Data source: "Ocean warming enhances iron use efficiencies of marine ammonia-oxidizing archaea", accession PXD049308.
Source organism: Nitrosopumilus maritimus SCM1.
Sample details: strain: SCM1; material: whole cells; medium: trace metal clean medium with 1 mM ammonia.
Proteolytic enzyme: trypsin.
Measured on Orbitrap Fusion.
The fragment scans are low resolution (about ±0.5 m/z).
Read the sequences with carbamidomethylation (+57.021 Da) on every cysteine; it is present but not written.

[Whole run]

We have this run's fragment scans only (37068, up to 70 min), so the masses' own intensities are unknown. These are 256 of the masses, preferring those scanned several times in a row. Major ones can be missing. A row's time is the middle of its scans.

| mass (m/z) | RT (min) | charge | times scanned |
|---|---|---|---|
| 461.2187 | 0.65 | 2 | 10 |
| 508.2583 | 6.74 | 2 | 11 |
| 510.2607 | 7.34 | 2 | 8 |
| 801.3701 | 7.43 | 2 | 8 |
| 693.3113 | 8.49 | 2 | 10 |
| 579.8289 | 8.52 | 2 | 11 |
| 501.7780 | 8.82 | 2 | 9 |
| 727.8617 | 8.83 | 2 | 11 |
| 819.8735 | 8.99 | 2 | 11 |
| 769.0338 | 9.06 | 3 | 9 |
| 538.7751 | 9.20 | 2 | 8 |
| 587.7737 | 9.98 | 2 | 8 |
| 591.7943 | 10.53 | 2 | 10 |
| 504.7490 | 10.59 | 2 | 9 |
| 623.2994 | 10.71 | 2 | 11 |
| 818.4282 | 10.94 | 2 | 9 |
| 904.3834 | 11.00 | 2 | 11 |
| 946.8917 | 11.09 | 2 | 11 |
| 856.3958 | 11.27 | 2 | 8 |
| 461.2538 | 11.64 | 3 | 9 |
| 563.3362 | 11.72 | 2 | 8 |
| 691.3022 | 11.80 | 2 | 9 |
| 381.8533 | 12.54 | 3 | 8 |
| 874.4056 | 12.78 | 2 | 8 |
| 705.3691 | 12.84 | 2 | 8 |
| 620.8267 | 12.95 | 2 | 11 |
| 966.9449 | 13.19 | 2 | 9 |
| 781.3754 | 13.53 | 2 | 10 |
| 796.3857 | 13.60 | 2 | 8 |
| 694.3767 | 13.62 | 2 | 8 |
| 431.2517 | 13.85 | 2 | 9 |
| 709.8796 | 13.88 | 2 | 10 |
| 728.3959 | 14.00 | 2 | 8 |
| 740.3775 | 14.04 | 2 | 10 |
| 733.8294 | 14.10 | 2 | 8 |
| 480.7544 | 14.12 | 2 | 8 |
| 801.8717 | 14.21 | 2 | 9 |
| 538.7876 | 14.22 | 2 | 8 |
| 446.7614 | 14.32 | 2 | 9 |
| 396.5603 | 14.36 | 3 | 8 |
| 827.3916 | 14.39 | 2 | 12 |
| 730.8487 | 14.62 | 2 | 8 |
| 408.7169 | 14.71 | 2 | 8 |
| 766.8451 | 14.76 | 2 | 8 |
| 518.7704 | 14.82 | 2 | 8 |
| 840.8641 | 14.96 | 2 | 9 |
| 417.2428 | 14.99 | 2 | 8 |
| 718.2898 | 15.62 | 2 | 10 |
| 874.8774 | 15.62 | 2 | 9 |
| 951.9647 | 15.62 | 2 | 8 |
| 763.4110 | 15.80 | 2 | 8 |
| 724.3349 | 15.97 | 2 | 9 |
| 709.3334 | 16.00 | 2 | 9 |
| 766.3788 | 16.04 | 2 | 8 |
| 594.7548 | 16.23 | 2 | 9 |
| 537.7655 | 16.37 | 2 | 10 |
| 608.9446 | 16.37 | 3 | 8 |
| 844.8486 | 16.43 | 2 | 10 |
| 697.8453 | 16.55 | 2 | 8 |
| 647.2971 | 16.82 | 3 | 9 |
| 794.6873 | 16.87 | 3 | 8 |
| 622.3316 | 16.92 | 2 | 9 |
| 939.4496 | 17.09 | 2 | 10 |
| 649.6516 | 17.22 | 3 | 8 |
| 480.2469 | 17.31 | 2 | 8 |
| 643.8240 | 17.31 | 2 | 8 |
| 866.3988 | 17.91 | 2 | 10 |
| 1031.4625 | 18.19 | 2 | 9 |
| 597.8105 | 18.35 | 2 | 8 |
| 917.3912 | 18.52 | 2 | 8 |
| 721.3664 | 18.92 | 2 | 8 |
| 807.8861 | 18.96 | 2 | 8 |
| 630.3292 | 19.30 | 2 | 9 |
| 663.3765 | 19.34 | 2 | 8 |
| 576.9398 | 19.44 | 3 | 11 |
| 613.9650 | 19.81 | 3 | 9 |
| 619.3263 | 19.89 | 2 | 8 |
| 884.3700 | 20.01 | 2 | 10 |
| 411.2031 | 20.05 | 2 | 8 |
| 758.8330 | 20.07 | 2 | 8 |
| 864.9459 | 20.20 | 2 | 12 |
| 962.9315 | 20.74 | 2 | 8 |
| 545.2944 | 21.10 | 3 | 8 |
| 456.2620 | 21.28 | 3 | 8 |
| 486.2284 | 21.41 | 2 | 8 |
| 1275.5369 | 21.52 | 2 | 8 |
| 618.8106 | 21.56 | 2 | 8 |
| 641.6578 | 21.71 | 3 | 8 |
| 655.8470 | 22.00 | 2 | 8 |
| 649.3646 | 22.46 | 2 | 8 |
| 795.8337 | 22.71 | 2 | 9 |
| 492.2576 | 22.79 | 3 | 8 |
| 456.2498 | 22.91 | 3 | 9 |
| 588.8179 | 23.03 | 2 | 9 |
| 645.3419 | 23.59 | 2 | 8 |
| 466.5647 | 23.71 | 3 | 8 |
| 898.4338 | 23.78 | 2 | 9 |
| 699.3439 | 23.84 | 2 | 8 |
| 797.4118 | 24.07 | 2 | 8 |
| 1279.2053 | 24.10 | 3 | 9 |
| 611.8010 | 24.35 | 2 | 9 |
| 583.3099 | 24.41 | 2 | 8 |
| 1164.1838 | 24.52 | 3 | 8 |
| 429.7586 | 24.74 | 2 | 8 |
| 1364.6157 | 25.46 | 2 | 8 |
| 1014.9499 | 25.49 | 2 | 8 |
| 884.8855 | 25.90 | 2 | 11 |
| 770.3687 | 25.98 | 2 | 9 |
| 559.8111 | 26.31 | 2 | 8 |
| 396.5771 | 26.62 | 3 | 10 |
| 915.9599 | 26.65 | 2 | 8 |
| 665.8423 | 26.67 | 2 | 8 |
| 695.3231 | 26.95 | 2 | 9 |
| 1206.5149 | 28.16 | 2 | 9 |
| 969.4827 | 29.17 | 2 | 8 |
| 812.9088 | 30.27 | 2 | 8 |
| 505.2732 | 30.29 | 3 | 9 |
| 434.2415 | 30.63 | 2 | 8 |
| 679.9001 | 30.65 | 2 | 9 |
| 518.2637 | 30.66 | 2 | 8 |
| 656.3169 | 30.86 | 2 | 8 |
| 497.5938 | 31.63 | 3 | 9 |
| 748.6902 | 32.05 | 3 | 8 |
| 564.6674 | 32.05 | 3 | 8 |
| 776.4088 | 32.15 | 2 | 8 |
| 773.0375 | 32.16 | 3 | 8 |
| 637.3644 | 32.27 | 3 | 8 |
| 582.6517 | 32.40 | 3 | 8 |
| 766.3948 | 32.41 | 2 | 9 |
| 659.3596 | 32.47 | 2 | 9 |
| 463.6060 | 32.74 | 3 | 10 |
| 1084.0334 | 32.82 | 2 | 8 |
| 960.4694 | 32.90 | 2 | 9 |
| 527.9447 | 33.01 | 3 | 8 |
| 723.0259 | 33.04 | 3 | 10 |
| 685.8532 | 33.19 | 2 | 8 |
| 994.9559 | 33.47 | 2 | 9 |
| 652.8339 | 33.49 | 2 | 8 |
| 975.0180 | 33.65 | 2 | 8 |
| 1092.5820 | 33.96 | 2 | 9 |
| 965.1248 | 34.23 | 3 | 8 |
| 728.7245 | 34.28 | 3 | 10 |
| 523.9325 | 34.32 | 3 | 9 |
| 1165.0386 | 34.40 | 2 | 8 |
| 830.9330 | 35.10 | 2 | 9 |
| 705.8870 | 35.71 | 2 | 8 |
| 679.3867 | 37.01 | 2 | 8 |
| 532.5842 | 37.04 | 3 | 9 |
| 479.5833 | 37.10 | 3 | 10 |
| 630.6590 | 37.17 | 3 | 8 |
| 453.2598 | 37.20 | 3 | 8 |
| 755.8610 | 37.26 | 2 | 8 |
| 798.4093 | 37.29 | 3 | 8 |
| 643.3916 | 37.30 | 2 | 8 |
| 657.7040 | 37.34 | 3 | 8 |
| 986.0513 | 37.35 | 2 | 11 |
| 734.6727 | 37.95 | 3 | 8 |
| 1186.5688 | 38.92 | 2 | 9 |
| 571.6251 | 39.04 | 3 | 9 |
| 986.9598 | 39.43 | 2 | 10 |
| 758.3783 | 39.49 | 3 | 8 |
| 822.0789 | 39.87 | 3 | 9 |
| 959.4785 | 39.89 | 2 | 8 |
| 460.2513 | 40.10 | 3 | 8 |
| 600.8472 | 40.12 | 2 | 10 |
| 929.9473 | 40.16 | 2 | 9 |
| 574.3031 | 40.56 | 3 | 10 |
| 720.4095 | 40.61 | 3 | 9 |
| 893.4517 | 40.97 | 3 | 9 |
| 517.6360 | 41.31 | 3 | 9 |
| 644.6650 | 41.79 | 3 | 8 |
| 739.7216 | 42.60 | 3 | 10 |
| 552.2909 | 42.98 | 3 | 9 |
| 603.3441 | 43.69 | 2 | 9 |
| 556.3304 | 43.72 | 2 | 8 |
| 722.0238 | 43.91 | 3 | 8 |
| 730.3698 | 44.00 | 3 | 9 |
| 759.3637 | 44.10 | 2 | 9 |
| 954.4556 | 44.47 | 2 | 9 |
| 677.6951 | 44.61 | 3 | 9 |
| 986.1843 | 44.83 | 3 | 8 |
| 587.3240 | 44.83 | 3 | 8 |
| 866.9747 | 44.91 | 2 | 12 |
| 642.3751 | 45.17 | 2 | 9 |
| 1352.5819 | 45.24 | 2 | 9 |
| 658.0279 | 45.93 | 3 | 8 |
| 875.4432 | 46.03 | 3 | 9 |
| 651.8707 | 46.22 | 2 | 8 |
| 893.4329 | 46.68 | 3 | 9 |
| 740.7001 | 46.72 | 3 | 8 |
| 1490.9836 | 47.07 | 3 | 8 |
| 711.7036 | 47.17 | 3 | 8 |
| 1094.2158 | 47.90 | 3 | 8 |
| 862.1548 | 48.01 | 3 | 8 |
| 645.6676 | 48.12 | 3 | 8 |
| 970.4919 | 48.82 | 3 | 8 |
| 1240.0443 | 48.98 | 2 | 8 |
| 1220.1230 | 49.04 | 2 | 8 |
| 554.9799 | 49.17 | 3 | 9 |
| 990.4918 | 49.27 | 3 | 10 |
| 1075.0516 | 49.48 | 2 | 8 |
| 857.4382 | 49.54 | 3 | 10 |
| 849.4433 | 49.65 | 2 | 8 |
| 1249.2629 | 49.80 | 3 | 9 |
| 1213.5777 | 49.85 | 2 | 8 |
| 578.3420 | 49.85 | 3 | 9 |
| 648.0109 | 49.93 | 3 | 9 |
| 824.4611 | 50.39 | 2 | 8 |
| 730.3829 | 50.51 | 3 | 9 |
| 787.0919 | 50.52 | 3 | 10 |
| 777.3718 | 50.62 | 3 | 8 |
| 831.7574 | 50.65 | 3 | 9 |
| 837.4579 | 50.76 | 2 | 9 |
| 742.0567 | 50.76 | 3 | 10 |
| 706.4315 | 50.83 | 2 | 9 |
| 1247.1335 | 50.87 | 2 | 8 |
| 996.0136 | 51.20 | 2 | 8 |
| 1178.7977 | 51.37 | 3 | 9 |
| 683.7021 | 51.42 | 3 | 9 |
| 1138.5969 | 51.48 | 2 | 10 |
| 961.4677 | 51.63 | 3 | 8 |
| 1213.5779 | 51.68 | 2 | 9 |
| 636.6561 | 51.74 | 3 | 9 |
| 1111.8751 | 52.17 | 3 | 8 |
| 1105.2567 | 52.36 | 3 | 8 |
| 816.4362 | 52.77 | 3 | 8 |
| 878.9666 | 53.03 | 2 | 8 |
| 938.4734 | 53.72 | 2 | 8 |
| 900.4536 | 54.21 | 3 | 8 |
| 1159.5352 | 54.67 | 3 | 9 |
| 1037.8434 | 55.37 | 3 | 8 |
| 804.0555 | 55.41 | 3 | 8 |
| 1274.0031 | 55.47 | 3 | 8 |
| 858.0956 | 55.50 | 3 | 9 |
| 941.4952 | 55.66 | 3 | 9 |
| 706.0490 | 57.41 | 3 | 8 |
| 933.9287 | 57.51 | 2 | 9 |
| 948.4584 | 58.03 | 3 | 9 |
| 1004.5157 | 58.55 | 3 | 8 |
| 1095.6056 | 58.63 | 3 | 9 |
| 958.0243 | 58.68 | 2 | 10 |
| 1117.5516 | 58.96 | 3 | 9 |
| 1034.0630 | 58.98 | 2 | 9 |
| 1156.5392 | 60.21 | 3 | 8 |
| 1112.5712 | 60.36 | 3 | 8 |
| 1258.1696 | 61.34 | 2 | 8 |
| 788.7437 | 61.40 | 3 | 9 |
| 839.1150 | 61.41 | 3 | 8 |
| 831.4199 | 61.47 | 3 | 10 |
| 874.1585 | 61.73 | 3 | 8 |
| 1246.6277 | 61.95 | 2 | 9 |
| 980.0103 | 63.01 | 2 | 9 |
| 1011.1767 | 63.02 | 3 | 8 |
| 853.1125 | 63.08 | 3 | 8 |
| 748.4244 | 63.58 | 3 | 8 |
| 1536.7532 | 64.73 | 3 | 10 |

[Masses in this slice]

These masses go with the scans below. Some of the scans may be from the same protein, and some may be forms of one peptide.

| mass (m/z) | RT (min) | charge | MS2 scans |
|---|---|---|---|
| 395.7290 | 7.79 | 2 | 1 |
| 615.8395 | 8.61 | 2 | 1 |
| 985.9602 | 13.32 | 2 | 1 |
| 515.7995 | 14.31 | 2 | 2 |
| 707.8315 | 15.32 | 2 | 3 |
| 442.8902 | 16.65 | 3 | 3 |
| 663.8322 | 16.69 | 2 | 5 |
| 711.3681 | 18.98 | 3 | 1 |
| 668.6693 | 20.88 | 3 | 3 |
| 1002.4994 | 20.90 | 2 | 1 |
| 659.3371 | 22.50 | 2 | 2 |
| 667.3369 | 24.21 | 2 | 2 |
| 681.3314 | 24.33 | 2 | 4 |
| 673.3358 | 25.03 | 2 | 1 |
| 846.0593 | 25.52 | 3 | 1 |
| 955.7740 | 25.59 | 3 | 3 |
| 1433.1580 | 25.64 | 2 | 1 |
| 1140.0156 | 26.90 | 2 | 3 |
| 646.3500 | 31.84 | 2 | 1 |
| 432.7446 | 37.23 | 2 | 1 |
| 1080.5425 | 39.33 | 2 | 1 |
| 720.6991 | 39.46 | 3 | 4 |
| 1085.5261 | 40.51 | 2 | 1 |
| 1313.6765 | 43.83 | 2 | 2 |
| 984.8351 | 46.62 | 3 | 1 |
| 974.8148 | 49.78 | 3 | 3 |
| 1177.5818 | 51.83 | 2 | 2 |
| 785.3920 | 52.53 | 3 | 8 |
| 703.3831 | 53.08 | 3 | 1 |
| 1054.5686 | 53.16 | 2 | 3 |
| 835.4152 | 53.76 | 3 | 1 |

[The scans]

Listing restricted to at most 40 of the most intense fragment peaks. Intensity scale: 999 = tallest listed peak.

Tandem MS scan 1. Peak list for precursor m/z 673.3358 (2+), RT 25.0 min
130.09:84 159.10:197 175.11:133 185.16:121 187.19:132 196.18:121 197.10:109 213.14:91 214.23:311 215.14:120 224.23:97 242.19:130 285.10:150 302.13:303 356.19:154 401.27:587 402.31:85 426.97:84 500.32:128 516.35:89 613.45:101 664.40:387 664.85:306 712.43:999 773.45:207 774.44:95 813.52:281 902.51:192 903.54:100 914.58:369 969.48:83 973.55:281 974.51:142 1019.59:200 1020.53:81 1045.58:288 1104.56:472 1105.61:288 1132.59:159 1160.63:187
Peaks accounted for:
175.11 → y1
214.23 → a2
224.23 → b2-H2O
242.19 → b2
356.19 → b3-NH3
401.27 → y3
402.31 → y3 isotope
500.32 → y4
613.45 → y5
664.40 → prec-H2O++
773.45 → y6
774.44 → y6 isotope
902.51 → y7
903.54 → y7 isotope
973.55 → y8
974.51 → y8 isotope
1104.56 → y9
1105.61 → y9 isotope
Candidates:
  QIMAECLVPER | 99%

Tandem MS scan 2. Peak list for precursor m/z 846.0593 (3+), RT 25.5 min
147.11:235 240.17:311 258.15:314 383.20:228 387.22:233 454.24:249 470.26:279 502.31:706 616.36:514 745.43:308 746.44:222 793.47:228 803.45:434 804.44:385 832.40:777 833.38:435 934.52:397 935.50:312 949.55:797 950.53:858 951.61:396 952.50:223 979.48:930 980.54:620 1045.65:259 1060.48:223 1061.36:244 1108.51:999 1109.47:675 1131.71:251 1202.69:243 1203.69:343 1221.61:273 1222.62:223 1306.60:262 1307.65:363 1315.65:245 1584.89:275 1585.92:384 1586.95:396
Peaks accounted for:
147.11 → y1
240.17 → b2-H2O
258.15 → b2
387.22 → b3
502.31 → y4
616.36 → y5
745.43 → y6
803.45 → y20+++
832.40 → y7
833.38 → y7 isotope
979.48 → y8
980.54 → y8 isotope
1108.51 → y9
1109.47 → y9 isotope
1221.61 → y10
1222.62 → y10 isotope
1315.65 → b11
Candidates:
  EKEAIEQTEQEIEFSENPEEK | 99%

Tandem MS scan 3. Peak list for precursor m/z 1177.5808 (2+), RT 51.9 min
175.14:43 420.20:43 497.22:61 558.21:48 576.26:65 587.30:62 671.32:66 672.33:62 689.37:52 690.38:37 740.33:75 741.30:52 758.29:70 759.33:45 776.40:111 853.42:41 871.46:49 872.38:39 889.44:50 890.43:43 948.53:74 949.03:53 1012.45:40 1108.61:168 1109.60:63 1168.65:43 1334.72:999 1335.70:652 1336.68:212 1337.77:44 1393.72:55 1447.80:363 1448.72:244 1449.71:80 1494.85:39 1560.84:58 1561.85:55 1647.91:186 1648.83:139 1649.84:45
Peaks accounted for:
175.14 → y1
420.20 → b4
576.26 → b6-H2O
689.37 → b7-H2O
776.40 → b8-H2O
889.44 → b9-H2O
1108.61 → y9
1109.60 → y9 isotope
1168.65 → prec-H2O++
1334.72 → y11
1335.70 → y11 isotope
1447.80 → y12
1448.72 → y12 isotope
1560.84 → y13
1647.91 → y14
1648.83 → y14 isotope
Candidates:
  NSMSSSISIIPEPSMFFQPVR | 90%

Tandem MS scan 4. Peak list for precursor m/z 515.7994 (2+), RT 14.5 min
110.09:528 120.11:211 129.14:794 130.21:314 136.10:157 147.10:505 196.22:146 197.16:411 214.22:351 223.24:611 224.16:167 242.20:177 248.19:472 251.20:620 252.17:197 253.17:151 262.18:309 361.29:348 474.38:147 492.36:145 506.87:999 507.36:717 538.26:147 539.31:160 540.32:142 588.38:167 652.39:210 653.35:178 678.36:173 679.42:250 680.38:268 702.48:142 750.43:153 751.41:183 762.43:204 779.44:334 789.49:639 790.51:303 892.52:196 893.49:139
Peaks accounted for:
129.14 → y1-H2O
147.10 → y1
214.22 → a2
242.20 → b2
248.19 → y2
361.29 → y3
474.38 → y4
506.87 → prec-H2O++
539.31 → b5-H2O
588.38 → y5
652.39 → b6-H2O
702.48 → y6
789.49 → y7
790.51 → y7 isotope
Candidates:
  QLSNNLLTK | 99%

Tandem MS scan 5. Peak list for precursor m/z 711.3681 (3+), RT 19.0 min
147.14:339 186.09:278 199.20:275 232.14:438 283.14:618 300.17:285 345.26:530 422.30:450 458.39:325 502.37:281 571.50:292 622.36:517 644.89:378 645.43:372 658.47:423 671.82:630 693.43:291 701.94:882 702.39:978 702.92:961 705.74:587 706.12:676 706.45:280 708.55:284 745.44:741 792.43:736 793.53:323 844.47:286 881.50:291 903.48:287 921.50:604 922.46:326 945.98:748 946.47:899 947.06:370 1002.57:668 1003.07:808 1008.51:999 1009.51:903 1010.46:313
Peaks accounted for:
147.14 → y1
186.09 → b3++
458.39 → b4
502.37 → y4
644.89 → b11++
658.47 → y6
705.74 → prec-H2O+++
745.44 → y7
844.47 → y8
881.50 → y16++
945.98 → y17++
1002.57 → y18++
Candidates:
  KIESEREDVSDVSGVLNQK | 99%

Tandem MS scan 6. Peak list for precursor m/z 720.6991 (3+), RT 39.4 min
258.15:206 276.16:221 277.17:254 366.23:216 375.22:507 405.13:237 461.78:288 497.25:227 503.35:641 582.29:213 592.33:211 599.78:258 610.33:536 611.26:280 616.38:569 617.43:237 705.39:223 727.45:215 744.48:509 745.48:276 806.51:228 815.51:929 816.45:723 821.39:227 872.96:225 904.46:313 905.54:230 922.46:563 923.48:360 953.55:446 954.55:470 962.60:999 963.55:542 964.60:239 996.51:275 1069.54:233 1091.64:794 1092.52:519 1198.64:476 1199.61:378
Peaks accounted for:
258.15 → y2-H2O
276.16 → y2
375.22 → y3
461.78 → b8++
497.25 → b4
503.35 → y4
582.29 → a5
592.33 → b5-H2O
599.78 → b10++
610.33 → b5
611.26 → b5 isotope
616.38 → y5
617.43 → y5 isotope
727.45 → y12++ or y6-NH3
744.48 → y6
745.48 → y6 isotope
815.51 → y7
821.39 → b7
904.46 → b8-H2O
905.54 → b8-H2O isotope
922.46 → b8
923.48 → b8 isotope
962.60 → y8
963.55 → y8 isotope
1069.54 → b9
1091.64 → y9
1092.52 → y9 isotope
1198.64 → b10
1199.61 → b10 isotope
Candidates:
  FPHDIPNTFEFAQIQVEK | 99%

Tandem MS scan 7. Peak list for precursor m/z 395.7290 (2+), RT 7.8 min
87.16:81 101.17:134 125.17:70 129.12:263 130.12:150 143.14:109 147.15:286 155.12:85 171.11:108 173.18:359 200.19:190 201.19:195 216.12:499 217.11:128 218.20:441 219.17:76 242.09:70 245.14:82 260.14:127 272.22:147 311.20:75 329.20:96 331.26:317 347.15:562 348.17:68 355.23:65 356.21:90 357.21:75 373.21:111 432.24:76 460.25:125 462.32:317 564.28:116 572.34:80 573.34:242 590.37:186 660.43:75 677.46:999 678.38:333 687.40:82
Peaks accounted for:
129.12 → y1-H2O
147.15 → y1
173.18 → a2
200.19 → y2-H2O
201.19 → b2
218.20 → y2
311.20 → b3-H2O
329.20 → b3
331.26 → y3
432.24 → a4
460.25 → b4
462.32 → y4
572.34 → y5-H2O
573.34 → b5
590.37 → y5
660.43 → y6-NH3
677.46 → y6
678.38 → y6 isotope
Candidates:
  LSQMIAK | 99%

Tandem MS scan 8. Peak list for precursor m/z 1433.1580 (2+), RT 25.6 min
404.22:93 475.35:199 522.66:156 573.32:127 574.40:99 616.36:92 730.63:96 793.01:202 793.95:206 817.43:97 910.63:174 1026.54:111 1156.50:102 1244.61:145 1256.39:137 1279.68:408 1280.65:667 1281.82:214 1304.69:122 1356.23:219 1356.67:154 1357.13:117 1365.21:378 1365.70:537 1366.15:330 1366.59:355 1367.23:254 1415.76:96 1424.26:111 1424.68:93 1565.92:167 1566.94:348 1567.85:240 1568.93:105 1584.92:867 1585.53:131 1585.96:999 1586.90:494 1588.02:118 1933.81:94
Peaks accounted for:
404.22 → y4
475.35 → y5
730.63 → y8
817.43 → y9
1026.54 → b11-H2O
1256.39 → b13
1279.68 → y27-H2O++
1424.26 → prec-H2O++
1933.81 → b20
Candidates:
  DSSAHTVTSGTPDEGSSGIFDSGVVAAGEK | 60%
  something unlisted | 40%

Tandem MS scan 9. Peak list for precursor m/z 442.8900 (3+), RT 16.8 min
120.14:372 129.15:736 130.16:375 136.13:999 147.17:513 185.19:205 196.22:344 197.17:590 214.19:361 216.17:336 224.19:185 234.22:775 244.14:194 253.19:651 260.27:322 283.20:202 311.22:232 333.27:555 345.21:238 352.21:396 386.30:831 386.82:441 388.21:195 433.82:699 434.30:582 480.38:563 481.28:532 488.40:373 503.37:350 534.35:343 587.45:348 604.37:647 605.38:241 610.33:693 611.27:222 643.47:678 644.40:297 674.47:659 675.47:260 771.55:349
Peaks accounted for:
129.15 → y1-H2O
147.17 → y1
253.19 → b2
260.27 → y2
352.21 → b3
488.40 → y8++
503.37 → y4
534.35 → b9++
604.37 → y5
605.38 → y5 isotope
610.33 → b5
611.27 → b5 isotope
Candidates:
  DHVEELTNEIK | 99%

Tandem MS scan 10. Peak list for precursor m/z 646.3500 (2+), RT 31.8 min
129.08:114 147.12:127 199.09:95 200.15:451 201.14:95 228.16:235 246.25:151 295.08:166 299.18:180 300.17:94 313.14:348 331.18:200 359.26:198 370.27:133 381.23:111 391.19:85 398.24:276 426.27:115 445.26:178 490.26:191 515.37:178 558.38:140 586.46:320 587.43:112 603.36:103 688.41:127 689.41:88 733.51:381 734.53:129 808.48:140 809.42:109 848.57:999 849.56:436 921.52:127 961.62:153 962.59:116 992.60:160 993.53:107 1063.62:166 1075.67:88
Peaks accounted for:
129.08 → y1-H2O
147.12 → y1
199.09 → b2-H2O
228.16 → y2-H2O
246.25 → y2
313.14 → b3-H2O
331.18 → b3
359.26 → y3
426.27 → b4-H2O
515.37 → y5
586.46 → y6
587.43 → y6 isotope
688.41 → b6-H2O
733.51 → y7
734.53 → y7 isotope
848.57 → y8
849.56 → y8 isotope
961.62 → y9
962.59 → y9 isotope
1075.67 → y10
Candidates:
  ESNIDFAGVIVK | 99%

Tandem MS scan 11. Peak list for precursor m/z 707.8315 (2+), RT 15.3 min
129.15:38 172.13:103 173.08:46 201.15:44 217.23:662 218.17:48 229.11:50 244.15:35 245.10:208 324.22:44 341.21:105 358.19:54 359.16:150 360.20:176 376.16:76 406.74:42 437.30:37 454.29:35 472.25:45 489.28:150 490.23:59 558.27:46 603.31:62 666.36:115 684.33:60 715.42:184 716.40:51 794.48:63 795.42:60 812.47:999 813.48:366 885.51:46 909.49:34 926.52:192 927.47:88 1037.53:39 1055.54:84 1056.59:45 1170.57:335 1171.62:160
Peaks accounted for:
129.15 → y1-H2O
217.23 → a2
244.15 → y2-H2O
245.10 → b2
359.16 → y3-NH3
360.20 → b3
376.16 → y3
406.74 → y7++
489.28 → b4 or y4
603.31 → b5
715.42 → y6
716.40 → y6 isotope
794.48 → y7-H2O
812.47 → y7
813.48 → y7 isotope
926.52 → y8
927.47 → y8 isotope
1037.53 → y9-H2O
1055.54 → y9
1056.59 → y9 isotope
1170.57 → y10
1171.62 → y10 isotope
Candidates:
  MIDENPPELNDK | 99%

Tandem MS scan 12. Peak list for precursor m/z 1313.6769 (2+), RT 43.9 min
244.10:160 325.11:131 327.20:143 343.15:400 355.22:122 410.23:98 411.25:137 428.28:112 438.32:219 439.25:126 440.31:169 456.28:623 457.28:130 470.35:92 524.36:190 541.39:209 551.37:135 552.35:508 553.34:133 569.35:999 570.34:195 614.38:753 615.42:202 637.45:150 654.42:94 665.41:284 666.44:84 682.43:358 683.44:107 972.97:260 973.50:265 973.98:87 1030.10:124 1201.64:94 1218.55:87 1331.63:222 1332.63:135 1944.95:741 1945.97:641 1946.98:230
Peaks accounted for:
244.10 → b2
325.11 → b3-H2O
343.15 → b3
428.28 → a4 or y3-H2O
438.32 → b4-H2O
456.28 → b4
457.28 → b4 isotope
541.39 → a5
551.37 → b5-H2O
552.35 → b5-NH3
553.34 → b5-NH3 isotope
569.35 → b5
570.34 → b5 isotope
614.38 → y5
615.42 → y5 isotope
654.42 → a6
665.41 → b6-NH3
666.44 → b6-NH3 isotope
682.43 → b6
683.44 → b6 isotope
972.97 → y19++
1201.64 → y11
1944.95 → y19
1945.97 → y19 isotope
Candidates:
  ENVLLIPATSSGENSGSNEIPAWIK | 90%

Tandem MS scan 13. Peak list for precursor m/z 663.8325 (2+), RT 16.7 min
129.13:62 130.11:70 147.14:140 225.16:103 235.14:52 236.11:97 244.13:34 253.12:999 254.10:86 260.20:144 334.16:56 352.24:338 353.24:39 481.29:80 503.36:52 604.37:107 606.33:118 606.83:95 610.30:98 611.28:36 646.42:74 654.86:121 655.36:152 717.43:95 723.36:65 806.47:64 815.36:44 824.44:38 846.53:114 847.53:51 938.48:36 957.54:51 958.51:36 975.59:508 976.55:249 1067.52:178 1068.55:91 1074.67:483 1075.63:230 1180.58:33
Same neutral mass as scan 9, in a different charge state and at about the same time. Recurring here: that scan's b2, b3, b5, y1, y2, y4 and y5.
Peaks accounted for:
129.13 → y1-H2O
130.11 → y1-NH3
147.14 → y1
225.16 → a2
235.14 → b2-H2O
236.11 → b2-NH3
253.12 → b2
260.20 → y2
334.16 → b3-H2O
352.24 → b3
353.24 → b3 isotope
481.29 → b4
503.36 → y4
604.37 → y5
606.33 → y10++
610.30 → b5
611.28 → b5 isotope
654.86 → prec-H2O++
717.43 → y6
723.36 → b6
806.47 → b7-H2O
824.44 → b7
846.53 → y7
847.53 → y7 isotope
938.48 → b8
957.54 → y8-H2O
975.59 → y8
976.55 → y8 isotope
1067.52 → b9
1068.55 → b9 isotope
1074.67 → y9
1075.63 → y9 isotope
1180.58 → b10
Candidates:
  DHVEELTNEIK | 99%

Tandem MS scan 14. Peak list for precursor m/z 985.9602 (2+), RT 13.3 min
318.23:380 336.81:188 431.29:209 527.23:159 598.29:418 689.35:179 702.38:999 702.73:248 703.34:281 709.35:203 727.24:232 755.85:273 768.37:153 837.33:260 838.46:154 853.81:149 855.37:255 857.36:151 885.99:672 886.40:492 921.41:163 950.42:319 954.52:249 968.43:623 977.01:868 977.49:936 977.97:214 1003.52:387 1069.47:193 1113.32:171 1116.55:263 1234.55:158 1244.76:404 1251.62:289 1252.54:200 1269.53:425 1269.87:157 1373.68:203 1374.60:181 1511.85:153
Peaks accounted for:
318.23 → y3
431.29 → y4
598.29 → b5
702.38 → y7
709.35 → b6-H2O
727.24 → b6
755.85 → y14++
837.33 → b7-H2O
838.46 → b7-H2O isotope
855.37 → b7
885.99 → y16++
921.41 → y17++
950.42 → b8-H2O
968.43 → b8
977.01 → prec-H2O++
1003.52 → y10
1116.55 → y11
1244.76 → y12
1251.62 → b11-H2O
1269.53 → b11
1373.68 → y13
1374.60 → y13 isotope
Candidates:
  EAPYHEQIADDPSSLGNK | 99%

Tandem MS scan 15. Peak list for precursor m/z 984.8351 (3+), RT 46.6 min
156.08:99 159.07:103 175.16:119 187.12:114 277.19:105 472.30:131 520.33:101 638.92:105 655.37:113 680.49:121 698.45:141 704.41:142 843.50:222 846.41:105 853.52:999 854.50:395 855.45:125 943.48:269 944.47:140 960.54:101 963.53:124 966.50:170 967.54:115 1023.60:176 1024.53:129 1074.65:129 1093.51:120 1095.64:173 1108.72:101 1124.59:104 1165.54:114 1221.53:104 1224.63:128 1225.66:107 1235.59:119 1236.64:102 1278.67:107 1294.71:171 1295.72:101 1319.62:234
Peaks accounted for:
1108.72 → y20-H2O++
Candidates:
  LSYLIEHEFIIKNTDGETTLSANSEK | 60%
  something unlisted | 40%

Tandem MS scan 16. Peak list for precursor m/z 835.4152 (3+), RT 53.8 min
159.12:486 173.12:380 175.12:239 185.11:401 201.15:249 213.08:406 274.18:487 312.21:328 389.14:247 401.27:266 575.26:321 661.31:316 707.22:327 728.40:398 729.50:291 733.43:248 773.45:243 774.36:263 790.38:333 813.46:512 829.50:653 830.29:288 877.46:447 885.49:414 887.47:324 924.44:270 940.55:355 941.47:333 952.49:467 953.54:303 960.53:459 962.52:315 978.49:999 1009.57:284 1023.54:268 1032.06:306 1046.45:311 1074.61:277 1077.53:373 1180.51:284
Peaks accounted for:
829.50 → prec-H2O+++
952.49 → y9
953.54 → y9 isotope
1023.54 → b9
Candidates:
  NLGHMEILDSGASGAVNFVMGLSGK | 60%
  something unlisted | 40%

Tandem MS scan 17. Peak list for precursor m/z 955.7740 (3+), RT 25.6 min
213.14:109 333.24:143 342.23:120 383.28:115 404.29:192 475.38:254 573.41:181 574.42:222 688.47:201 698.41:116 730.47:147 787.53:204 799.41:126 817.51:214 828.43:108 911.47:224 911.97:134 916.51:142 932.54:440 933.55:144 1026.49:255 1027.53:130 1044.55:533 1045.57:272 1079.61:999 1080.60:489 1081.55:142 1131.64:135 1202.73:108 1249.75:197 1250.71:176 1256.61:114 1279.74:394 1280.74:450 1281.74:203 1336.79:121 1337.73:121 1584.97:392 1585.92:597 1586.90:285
Peaks accounted for:
333.24 → y3
404.29 → y4
475.38 → y5
574.42 → y6
698.41 → b7
730.47 → y8
799.41 → b8
817.51 → y9
828.43 → b18-H2O++
911.47 → y19++
932.54 → y10
933.55 → y10 isotope
1026.49 → b11-H2O
1027.53 → b11-H2O isotope
1044.55 → b11
1045.57 → b11 isotope
1079.61 → y11
1080.60 → y11 isotope
1249.75 → y13
1250.71 → y13 isotope
1256.61 → b13
1279.74 → y27-H2O++
1336.79 → y14
1337.73 → y14 isotope
Candidates:
  DSSAHTVTSGTPDEGSSGIFDSGVVAAGEK | 90%

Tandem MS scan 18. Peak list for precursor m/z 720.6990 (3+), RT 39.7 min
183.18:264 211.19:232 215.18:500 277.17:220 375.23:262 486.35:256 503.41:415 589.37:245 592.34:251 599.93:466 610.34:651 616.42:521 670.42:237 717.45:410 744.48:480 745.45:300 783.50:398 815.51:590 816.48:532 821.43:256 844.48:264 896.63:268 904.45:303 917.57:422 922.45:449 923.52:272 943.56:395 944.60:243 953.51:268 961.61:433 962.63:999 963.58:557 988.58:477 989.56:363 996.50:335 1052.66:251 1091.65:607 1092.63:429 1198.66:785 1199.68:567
Same precursor as scan 6 and at about the same time. Shared peaks include that scan's b10++, y3, y4, y5, y6, y7, y8 and y9.
Peaks accounted for:
375.23 → y3
486.35 → y4-NH3
503.41 → y4
592.34 → b5-H2O
599.93 → b10++
610.34 → b5
616.42 → y5
670.42 → y11++
744.48 → y6
745.45 → y6 isotope
815.51 → y7
821.43 → b7
904.45 → b8-H2O
922.45 → b8
923.52 → b8 isotope
962.63 → y8
963.58 → y8 isotope
1091.65 → y9
1092.63 → y9 isotope
1198.66 → b10
1199.68 → b10 isotope
Candidates:
  FPHDIPNTFEFAQIQVEK | 99%

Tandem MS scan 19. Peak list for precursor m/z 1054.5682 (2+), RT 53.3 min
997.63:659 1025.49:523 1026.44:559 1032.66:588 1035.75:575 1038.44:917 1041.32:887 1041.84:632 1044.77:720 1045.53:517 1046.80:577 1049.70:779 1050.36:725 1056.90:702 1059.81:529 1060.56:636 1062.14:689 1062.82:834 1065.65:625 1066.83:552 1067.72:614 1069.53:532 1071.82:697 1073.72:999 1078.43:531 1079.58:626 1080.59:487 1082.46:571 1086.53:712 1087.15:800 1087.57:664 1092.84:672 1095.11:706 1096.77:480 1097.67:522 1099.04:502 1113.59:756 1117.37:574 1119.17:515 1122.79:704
Peaks accounted for:
1067.72 → b10
Candidates:
  QIPLTSNLSLVEGDLFFSK | 60%
  something unlisted | 40%

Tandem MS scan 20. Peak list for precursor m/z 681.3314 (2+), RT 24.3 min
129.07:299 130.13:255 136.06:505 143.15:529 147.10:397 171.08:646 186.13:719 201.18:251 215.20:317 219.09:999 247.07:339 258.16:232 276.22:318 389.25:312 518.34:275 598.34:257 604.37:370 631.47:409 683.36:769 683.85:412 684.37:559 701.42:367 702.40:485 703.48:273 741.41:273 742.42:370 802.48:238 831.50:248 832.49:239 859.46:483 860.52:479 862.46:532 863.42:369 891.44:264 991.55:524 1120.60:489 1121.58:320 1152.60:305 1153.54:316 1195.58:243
Peaks accounted for:
389.25 → b3
862.46 → b7
863.42 → b7 isotope
1120.60 → y9
1121.58 → y9 isotope
Candidates:
  QIM(ox)AECLVPER | 45%
  GIDDMAQHYLAK | 10%
  something unlisted | 45%

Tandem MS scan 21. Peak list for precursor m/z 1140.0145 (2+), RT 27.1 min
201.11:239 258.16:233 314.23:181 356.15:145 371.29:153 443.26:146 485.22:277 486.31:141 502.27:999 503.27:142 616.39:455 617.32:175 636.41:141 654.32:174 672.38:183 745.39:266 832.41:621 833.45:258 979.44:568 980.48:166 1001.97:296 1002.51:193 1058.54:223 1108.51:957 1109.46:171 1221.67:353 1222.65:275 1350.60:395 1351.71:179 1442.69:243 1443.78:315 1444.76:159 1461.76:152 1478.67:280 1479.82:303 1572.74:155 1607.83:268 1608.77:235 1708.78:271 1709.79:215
Against scan 2, the neutral mass is about 257.14 Da lighter. The peaks in common include that scan's y4, y5, y6, y7, y8, y9 and y10. Moved by the same mass: that scan's b11 to 1058.54 (b9 here).
Peaks accounted for:
201.11 → b2
258.16 → y2-H2O
314.23 → b3
443.26 → b4
485.22 → y4-NH3
502.27 → y4
503.27 → y4 isotope
616.39 → y5
617.32 → y5 isotope
654.32 → b6-H2O
672.38 → b6
745.39 → y6
832.41 → y7
833.45 → y7 isotope
979.44 → y8
980.48 → y8 isotope
1058.54 → b9
1108.51 → y9
1109.46 → y9 isotope
1221.67 → y10
1222.65 → y10 isotope
1350.60 → y11
1351.71 → y11 isotope
1461.76 → y12-NH3
1478.67 → y12
1479.82 → y12 isotope
1607.83 → y13
1608.77 → y13 isotope
1708.78 → y14
1709.79 → y14 isotope
Candidates:
  EAIEQTEQEIEFSENPEEK | 99%

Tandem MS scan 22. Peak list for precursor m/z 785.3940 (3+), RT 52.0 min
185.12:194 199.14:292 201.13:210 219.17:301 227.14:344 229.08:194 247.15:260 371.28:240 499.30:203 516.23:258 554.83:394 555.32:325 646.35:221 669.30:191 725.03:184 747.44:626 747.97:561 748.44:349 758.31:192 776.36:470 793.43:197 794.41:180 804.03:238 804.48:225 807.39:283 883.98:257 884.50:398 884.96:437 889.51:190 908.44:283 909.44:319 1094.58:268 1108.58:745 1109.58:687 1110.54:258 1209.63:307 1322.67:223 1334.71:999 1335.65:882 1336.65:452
Peaks accounted for:
185.12 → b2-NH3
371.28 → y3
499.30 → y4
554.83 → y9++
646.35 → y5
776.36 → b8-H2O or y6-NH3
793.43 → y6
889.51 → b9-H2O
1108.58 → y9
1334.71 → y11
1335.65 → y11 isotope
Candidates:
  NSMSSSISIIPEPSMFFQPVR | 90%

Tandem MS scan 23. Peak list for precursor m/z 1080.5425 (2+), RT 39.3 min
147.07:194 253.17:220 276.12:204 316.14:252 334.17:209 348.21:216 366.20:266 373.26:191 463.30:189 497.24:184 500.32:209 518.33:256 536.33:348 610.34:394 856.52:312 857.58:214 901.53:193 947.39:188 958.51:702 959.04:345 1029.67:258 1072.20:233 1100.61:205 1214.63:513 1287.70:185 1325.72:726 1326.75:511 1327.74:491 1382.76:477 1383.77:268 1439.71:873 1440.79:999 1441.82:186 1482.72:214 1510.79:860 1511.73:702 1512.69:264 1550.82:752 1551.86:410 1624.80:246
Same neutral mass as scan 6, at another charge and at about the same time. Recurring here: that scan's b4, b5 and y2.
Peaks accounted for:
147.07 → y1
276.12 → y2
497.24 → b4
610.34 → b5
958.51 → y16++
1550.82 → y13
1551.86 → y13 isotope
Candidates:
  FPHDIPNTFEFAQIQVEK | 80%
  YSTLAIAGGPGWESSGTYTIK selected as M+1 | 10%

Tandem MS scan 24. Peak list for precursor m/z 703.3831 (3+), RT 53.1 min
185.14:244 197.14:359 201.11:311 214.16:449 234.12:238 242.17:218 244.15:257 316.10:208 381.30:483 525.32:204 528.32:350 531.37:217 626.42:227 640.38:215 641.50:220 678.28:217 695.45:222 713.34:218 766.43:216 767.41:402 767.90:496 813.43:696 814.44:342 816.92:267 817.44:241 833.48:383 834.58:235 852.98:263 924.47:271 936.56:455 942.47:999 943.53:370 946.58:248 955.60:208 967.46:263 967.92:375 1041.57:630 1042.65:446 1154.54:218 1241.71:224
Peaks accounted for:
214.16 → a2
234.12 → y2
242.17 → b2
381.30 → y3
525.32 → a5 or b10-H2O++
528.32 → y4
640.38 → b6
641.50 → y5
678.28 → y12++
813.43 → y7
814.44 → y7 isotope
924.47 → y8-H2O
936.56 → b9-H2O
942.47 → y8
943.53 → y8 isotope
1041.57 → y9
1042.65 → y9 isotope
1154.54 → y10
1241.71 → y11
Candidates:
  QIPLTSNLSLVEGDLFFSK | 99%

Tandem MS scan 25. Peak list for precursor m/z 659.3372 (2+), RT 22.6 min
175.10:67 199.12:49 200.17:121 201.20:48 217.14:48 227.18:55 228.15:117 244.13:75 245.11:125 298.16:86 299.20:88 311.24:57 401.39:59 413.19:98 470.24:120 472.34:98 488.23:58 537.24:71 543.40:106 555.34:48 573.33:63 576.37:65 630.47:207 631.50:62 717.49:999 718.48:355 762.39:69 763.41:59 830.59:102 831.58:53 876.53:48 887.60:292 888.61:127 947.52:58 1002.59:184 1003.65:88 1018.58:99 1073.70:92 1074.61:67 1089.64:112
Peaks accounted for:
175.10 → y1
217.14 → a2
227.18 → b2-H2O
245.11 → b2
298.16 → b3-H2O
401.39 → y3
413.19 → b4-H2O
470.24 → b5-H2O
472.34 → y4
488.23 → b5
543.40 → y5
573.33 → a6
630.47 → y6
631.50 → y6 isotope
717.49 → y7
718.48 → y7 isotope
830.59 → y8
831.58 → y8 isotope
887.60 → y9
888.61 → y9 isotope
1002.59 → y10
1003.65 → y10 isotope
1073.70 → y11
1074.61 → y11 isotope
Candidates:
  EDADGISSAALIR | 99%

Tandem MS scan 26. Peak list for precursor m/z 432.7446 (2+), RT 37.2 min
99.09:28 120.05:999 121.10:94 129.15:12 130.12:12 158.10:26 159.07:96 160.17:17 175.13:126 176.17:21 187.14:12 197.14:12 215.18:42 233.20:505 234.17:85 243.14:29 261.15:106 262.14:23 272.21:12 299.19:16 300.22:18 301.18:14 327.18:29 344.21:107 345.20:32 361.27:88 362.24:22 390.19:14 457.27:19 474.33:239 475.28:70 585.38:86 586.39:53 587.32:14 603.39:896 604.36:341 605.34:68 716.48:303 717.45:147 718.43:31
Peaks accounted for:
233.20 → a2
261.15 → y2 or b2
344.21 → b3-H2O
362.24 → b3
604.36 → y5 or b5
717.45 → y6
718.43 → b6
Candidates:
  FITELNK | 95%

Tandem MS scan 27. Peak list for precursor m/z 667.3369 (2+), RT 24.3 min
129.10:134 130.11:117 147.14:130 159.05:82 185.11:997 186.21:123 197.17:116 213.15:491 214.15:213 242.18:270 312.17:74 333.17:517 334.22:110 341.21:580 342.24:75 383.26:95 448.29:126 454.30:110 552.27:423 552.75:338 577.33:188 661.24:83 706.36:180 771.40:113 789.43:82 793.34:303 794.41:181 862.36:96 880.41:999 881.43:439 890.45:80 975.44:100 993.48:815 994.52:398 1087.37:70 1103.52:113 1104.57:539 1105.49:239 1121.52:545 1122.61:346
Peaks accounted for:
129.10 → y1-H2O
147.14 → y1
159.05 → imm W
185.11 → a2
213.15 → b2
333.17 → y2
341.21 → b3
448.29 → y3
454.30 → b4
577.33 → y4
706.36 → y5
793.34 → y6
794.41 → y6 isotope
862.36 → y7-H2O
880.41 → y7
881.43 → y7 isotope
975.44 → y8-H2O
993.48 → y8
994.52 → y8 isotope
1103.52 → y9-H2O
1121.52 → y9
1122.61 → y9 isotope
Candidates:
  VIQLSSEEDWK | 99%

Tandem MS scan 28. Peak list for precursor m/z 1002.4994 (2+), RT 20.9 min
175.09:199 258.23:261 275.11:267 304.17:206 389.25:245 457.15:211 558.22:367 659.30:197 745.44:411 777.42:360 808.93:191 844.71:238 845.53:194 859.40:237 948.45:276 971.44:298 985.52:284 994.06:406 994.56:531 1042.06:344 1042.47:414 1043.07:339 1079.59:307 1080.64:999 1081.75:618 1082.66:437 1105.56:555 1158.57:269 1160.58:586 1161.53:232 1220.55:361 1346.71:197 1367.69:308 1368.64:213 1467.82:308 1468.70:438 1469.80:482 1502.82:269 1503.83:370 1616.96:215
Peaks accounted for:
258.23 → y2-NH3
275.11 → y2
389.25 → y3
745.44 → y7
844.71 → y8
859.40 → b7
1160.58 → b10
1161.53 → b10 isotope
1346.71 → b12
1502.82 → b14
Candidates:
  IESEREDVSDVSGVLNQK | 90%

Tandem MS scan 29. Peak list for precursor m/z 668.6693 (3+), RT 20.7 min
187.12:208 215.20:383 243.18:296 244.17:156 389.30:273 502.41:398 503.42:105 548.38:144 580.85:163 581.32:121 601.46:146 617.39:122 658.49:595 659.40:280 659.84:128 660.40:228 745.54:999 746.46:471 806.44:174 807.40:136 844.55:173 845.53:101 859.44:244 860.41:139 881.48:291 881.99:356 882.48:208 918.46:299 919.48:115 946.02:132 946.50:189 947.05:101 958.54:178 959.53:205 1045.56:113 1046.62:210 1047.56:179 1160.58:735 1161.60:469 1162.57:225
Same neutral mass as scan 28, at another charge and at about the same time. Shared peaks include that scan's b7, b10, y3, y7 and y8.
Peaks accounted for:
215.20 → a2
243.18 → b2
389.30 → y3
502.41 → y4
503.42 → y4 isotope
580.85 → b10++
601.46 → y5
658.49 → y6
659.40 → y6 isotope
745.54 → y7
746.46 → y7 isotope
844.55 → y8
845.53 → y8 isotope
859.44 → b7
860.41 → b7 isotope
881.48 → y16++
946.02 → y17++
958.54 → b8
959.53 → y9
1045.56 → b9
1046.62 → y10
1160.58 → b10
1161.60 → b10 isotope
Candidates:
  IESEREDVSDVSGVLNQK | 99%

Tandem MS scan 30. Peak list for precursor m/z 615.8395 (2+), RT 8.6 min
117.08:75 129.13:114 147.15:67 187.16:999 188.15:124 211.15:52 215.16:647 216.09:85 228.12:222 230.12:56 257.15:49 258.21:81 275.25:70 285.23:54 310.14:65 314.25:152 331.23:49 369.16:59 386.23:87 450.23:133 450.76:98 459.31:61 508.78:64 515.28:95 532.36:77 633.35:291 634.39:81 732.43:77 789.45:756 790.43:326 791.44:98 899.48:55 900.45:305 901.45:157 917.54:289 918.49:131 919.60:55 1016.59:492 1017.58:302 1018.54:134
Peaks accounted for:
129.13 → y1-H2O
147.15 → y1
187.16 → a2
215.16 → b2
257.15 → y2-H2O
258.21 → y2-NH3
275.25 → y2
314.25 → b3
386.23 → y3-H2O or y7-H2O++
450.23 → y8-H2O++
459.31 → y8++
508.78 → y9++
515.28 → y4-NH3
532.36 → y4
633.35 → y5
634.39 → y5 isotope
732.43 → y6
789.45 → y7
790.43 → y7 isotope
899.48 → y8-H2O
900.45 → y8-NH3
901.45 → y8-NH3 isotope
917.54 → y8
918.49 → y8 isotope
1016.59 → y9
1017.58 → y9 isotope
Candidates:
  TIVQGVTQEQK | 99%

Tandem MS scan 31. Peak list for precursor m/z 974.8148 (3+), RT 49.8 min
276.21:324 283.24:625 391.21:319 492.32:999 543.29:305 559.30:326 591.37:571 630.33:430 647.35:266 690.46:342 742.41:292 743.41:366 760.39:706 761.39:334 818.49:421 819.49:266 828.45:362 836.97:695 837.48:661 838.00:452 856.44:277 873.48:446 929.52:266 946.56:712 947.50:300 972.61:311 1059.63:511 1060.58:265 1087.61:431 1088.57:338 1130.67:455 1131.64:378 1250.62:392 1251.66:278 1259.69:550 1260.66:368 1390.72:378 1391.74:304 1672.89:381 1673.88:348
Peaks accounted for:
276.21 → y2
391.21 → y3
492.32 → y4
559.30 → b6-NH3
591.37 → y5
630.33 → b7-NH3 or y11++
647.35 → b7
690.46 → y6
742.41 → b8-H2O
743.41 → b8-NH3
760.39 → b8
761.39 → b8 isotope
818.49 → y7
819.49 → y7 isotope
836.97 → y15++
856.44 → b9-NH3
873.48 → b9
929.52 → y8-NH3
946.56 → y8
947.50 → y8 isotope
972.61 → b10
1059.63 → y9
1060.58 → y9 isotope
1087.61 → b11
1088.57 → b11 isotope
1130.67 → y10
1131.64 → y10 isotope
1250.62 → b12
1251.66 → b12 isotope
1259.69 → y11
1260.66 → y11 isotope
1390.72 → y12
1391.74 → y12 isotope
1672.89 → y15
1673.88 → y15 isotope
Candidates:
  QAFGGDAILVDYPGQMEALQQVVTDEK | 99%

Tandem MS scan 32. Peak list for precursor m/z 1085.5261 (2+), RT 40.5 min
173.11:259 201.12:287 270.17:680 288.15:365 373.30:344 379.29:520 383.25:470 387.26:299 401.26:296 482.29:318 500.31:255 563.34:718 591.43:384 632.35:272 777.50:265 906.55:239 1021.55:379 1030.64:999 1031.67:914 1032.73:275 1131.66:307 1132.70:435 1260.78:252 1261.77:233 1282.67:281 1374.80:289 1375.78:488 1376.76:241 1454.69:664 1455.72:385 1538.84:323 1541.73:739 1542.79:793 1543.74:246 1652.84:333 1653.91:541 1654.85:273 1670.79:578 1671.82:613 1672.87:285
Peaks accounted for:
173.11 → a2
201.12 → b2
270.17 → b3-H2O
288.15 → b3
373.30 → a4
383.25 → b4-H2O
401.26 → b4
482.29 → b5-H2O
500.31 → b5
563.34 → y5
777.50 → y7
906.55 → y8
1021.55 → y9
1131.66 → b11-H2O
1282.67 → y11
1454.69 → y13
1455.72 → y13 isotope
1541.73 → y14
1542.79 → y14 isotope
1670.79 → y15
1671.82 → y15 isotope
Candidates:
  LSSIVESGDNFDETISSLEK | 99%

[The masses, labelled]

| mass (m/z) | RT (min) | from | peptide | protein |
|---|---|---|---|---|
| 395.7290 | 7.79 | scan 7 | LSQMIAK | Phosphoesterase DHHA1 (A9A4L6) |
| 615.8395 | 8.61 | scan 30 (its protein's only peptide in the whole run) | TIVQGVTQEQK | Uncharacterized protein (A9A1C3) (rests on one peptide) |
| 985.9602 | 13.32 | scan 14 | EAPYHEQIADDPSSLGNK | Uncharacterized protein (A9A5P9) |
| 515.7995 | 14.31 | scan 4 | QLSNNLLTK | Uncharacterized protein (A9A5P9) |
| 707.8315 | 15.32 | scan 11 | MIDENPPELNDK | Blue (Type 1) copper domain protein (A9A1L8) |
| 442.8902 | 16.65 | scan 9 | DHVEELTNEIK | ATPase V (A9A1Y6) |
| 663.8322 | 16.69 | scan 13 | DHVEELTNEIK | ATPase V (A9A1Y6) |
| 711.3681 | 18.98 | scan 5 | KIESEREDVSDVSGVLNQK | ATPase V (A9A1Y6) |
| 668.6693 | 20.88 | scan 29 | IESEREDVSDVSGVLNQK | ATPase V (A9A1Y6) |
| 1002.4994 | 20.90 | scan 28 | IESEREDVSDVSGVLNQK | ATPase V (A9A1Y6) |
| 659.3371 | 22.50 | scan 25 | EDADGISSAALIR | Phosphoesterase DHHA1 (A9A4L6) |
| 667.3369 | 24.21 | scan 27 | VIQLSSEEDWK | Blue (Type 1) copper domain protein (A9A1L8) |
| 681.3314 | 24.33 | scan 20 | QIM(ox)AECLVPER (only a guess) | Uncharacterized protein (A9A5P9), if the peptide is right |
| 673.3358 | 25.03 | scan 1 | QIMAECLVPER | Uncharacterized protein (A9A5P9) |
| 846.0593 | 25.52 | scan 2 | EKEAIEQTEQEIEFSENPEEK | ATPase V (A9A1Y6) |
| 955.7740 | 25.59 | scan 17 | DSSAHTVTSGTPDEGSSGIFDSGVVAAGEK | Blue (Type 1) copper domain protein (A9A1L8) |
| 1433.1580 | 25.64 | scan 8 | DSSAHTVTSGTPDEGSSGIFDSGVVAAGEK (uncertain) | Blue (Type 1) copper domain protein (A9A1L8), if the peptide is right |
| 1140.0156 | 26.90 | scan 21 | EAIEQTEQEIEFSENPEEK | ATPase V (A9A1Y6) |
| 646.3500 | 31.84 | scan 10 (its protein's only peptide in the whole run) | ESNIDFAGVIVK | rpo11 (rests on one peptide) |
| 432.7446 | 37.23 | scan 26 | FITELNK | Phosphoesterase DHHA1 (A9A4L6) |
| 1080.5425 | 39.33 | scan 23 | FPHDIPNTFEFAQIQVEK (uncertain) | Phosphoesterase DHHA1 (A9A4L6), if the peptide is right |
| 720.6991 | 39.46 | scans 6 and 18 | FPHDIPNTFEFAQIQVEK | Phosphoesterase DHHA1 (A9A4L6) |
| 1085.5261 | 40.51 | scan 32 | LSSIVESGDNFDETISSLEK | HTH arsR-type domain-containing protein (A9A438) |
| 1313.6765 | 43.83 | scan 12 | ENVLLIPATSSGENSGSNEIPAWIK | Blue (Type 1) copper domain protein (A9A1L8) |
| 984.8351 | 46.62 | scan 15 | LSYLIEHEFIIKNTDGETTLSANSEK (uncertain) | HTH arsR-type domain-containing protein (A9A438), if the peptide is right |
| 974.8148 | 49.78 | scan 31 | QAFGGDAILVDYPGQMEALQQVVTDEK | Phosphoesterase DHHA1 (A9A4L6) |
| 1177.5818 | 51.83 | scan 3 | NSMSSSISIIPEPSMFFQPVR | Uncharacterized protein (A9A5P9) |
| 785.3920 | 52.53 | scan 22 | NSMSSSISIIPEPSMFFQPVR | Uncharacterized protein (A9A5P9) |
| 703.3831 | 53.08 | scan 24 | QIPLTSNLSLVEGDLFFSK | Uncharacterized protein (A9A5P9) |
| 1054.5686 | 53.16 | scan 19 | QIPLTSNLSLVEGDLFFSK (uncertain) | Uncharacterized protein (A9A5P9), if the peptide is right |
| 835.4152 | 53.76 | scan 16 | NLGHMEILDSGASGAVNFVMGLSGK (uncertain) | Phosphoesterase DHHA1 (A9A4L6), if the peptide is right |

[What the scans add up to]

- Scans 1, 3, 4, 14, 22 and 24: 5 peptides of Uncharacterized protein (Nmar_1158, A9A5P9). These scans cover residues 154-164, 186-225, 278-295 and 378-386 of its 392 residues. Scans 19 and 20 may belong here too.
- Scans 2, 5, 9, 13, 21, 28 and 29: 5 peptides of ATPase V (Nmar_0503, A9A1Y6). These scans cover residues 53-71, 92-112 and 124-134 of its 317 residues.
- Scans 6, 7, 18, 25, 26 and 31: 5 peptides of Phosphoesterase DHHA1 (Nmar_1098, A9A4L6). These scans cover residues 67-106, 250-274 and 371-377 of its 380 residues. Scans 16 and 23 may belong here too.
- Scans 11, 12, 17 and 27: 4 peptides of Blue (Type 1) copper domain protein (Nmar_1637, A9A1L8). These scans cover residues 284-295, 321-331, 474-503 and 568-592 of its 623 residues. Scan 8 may belong here too.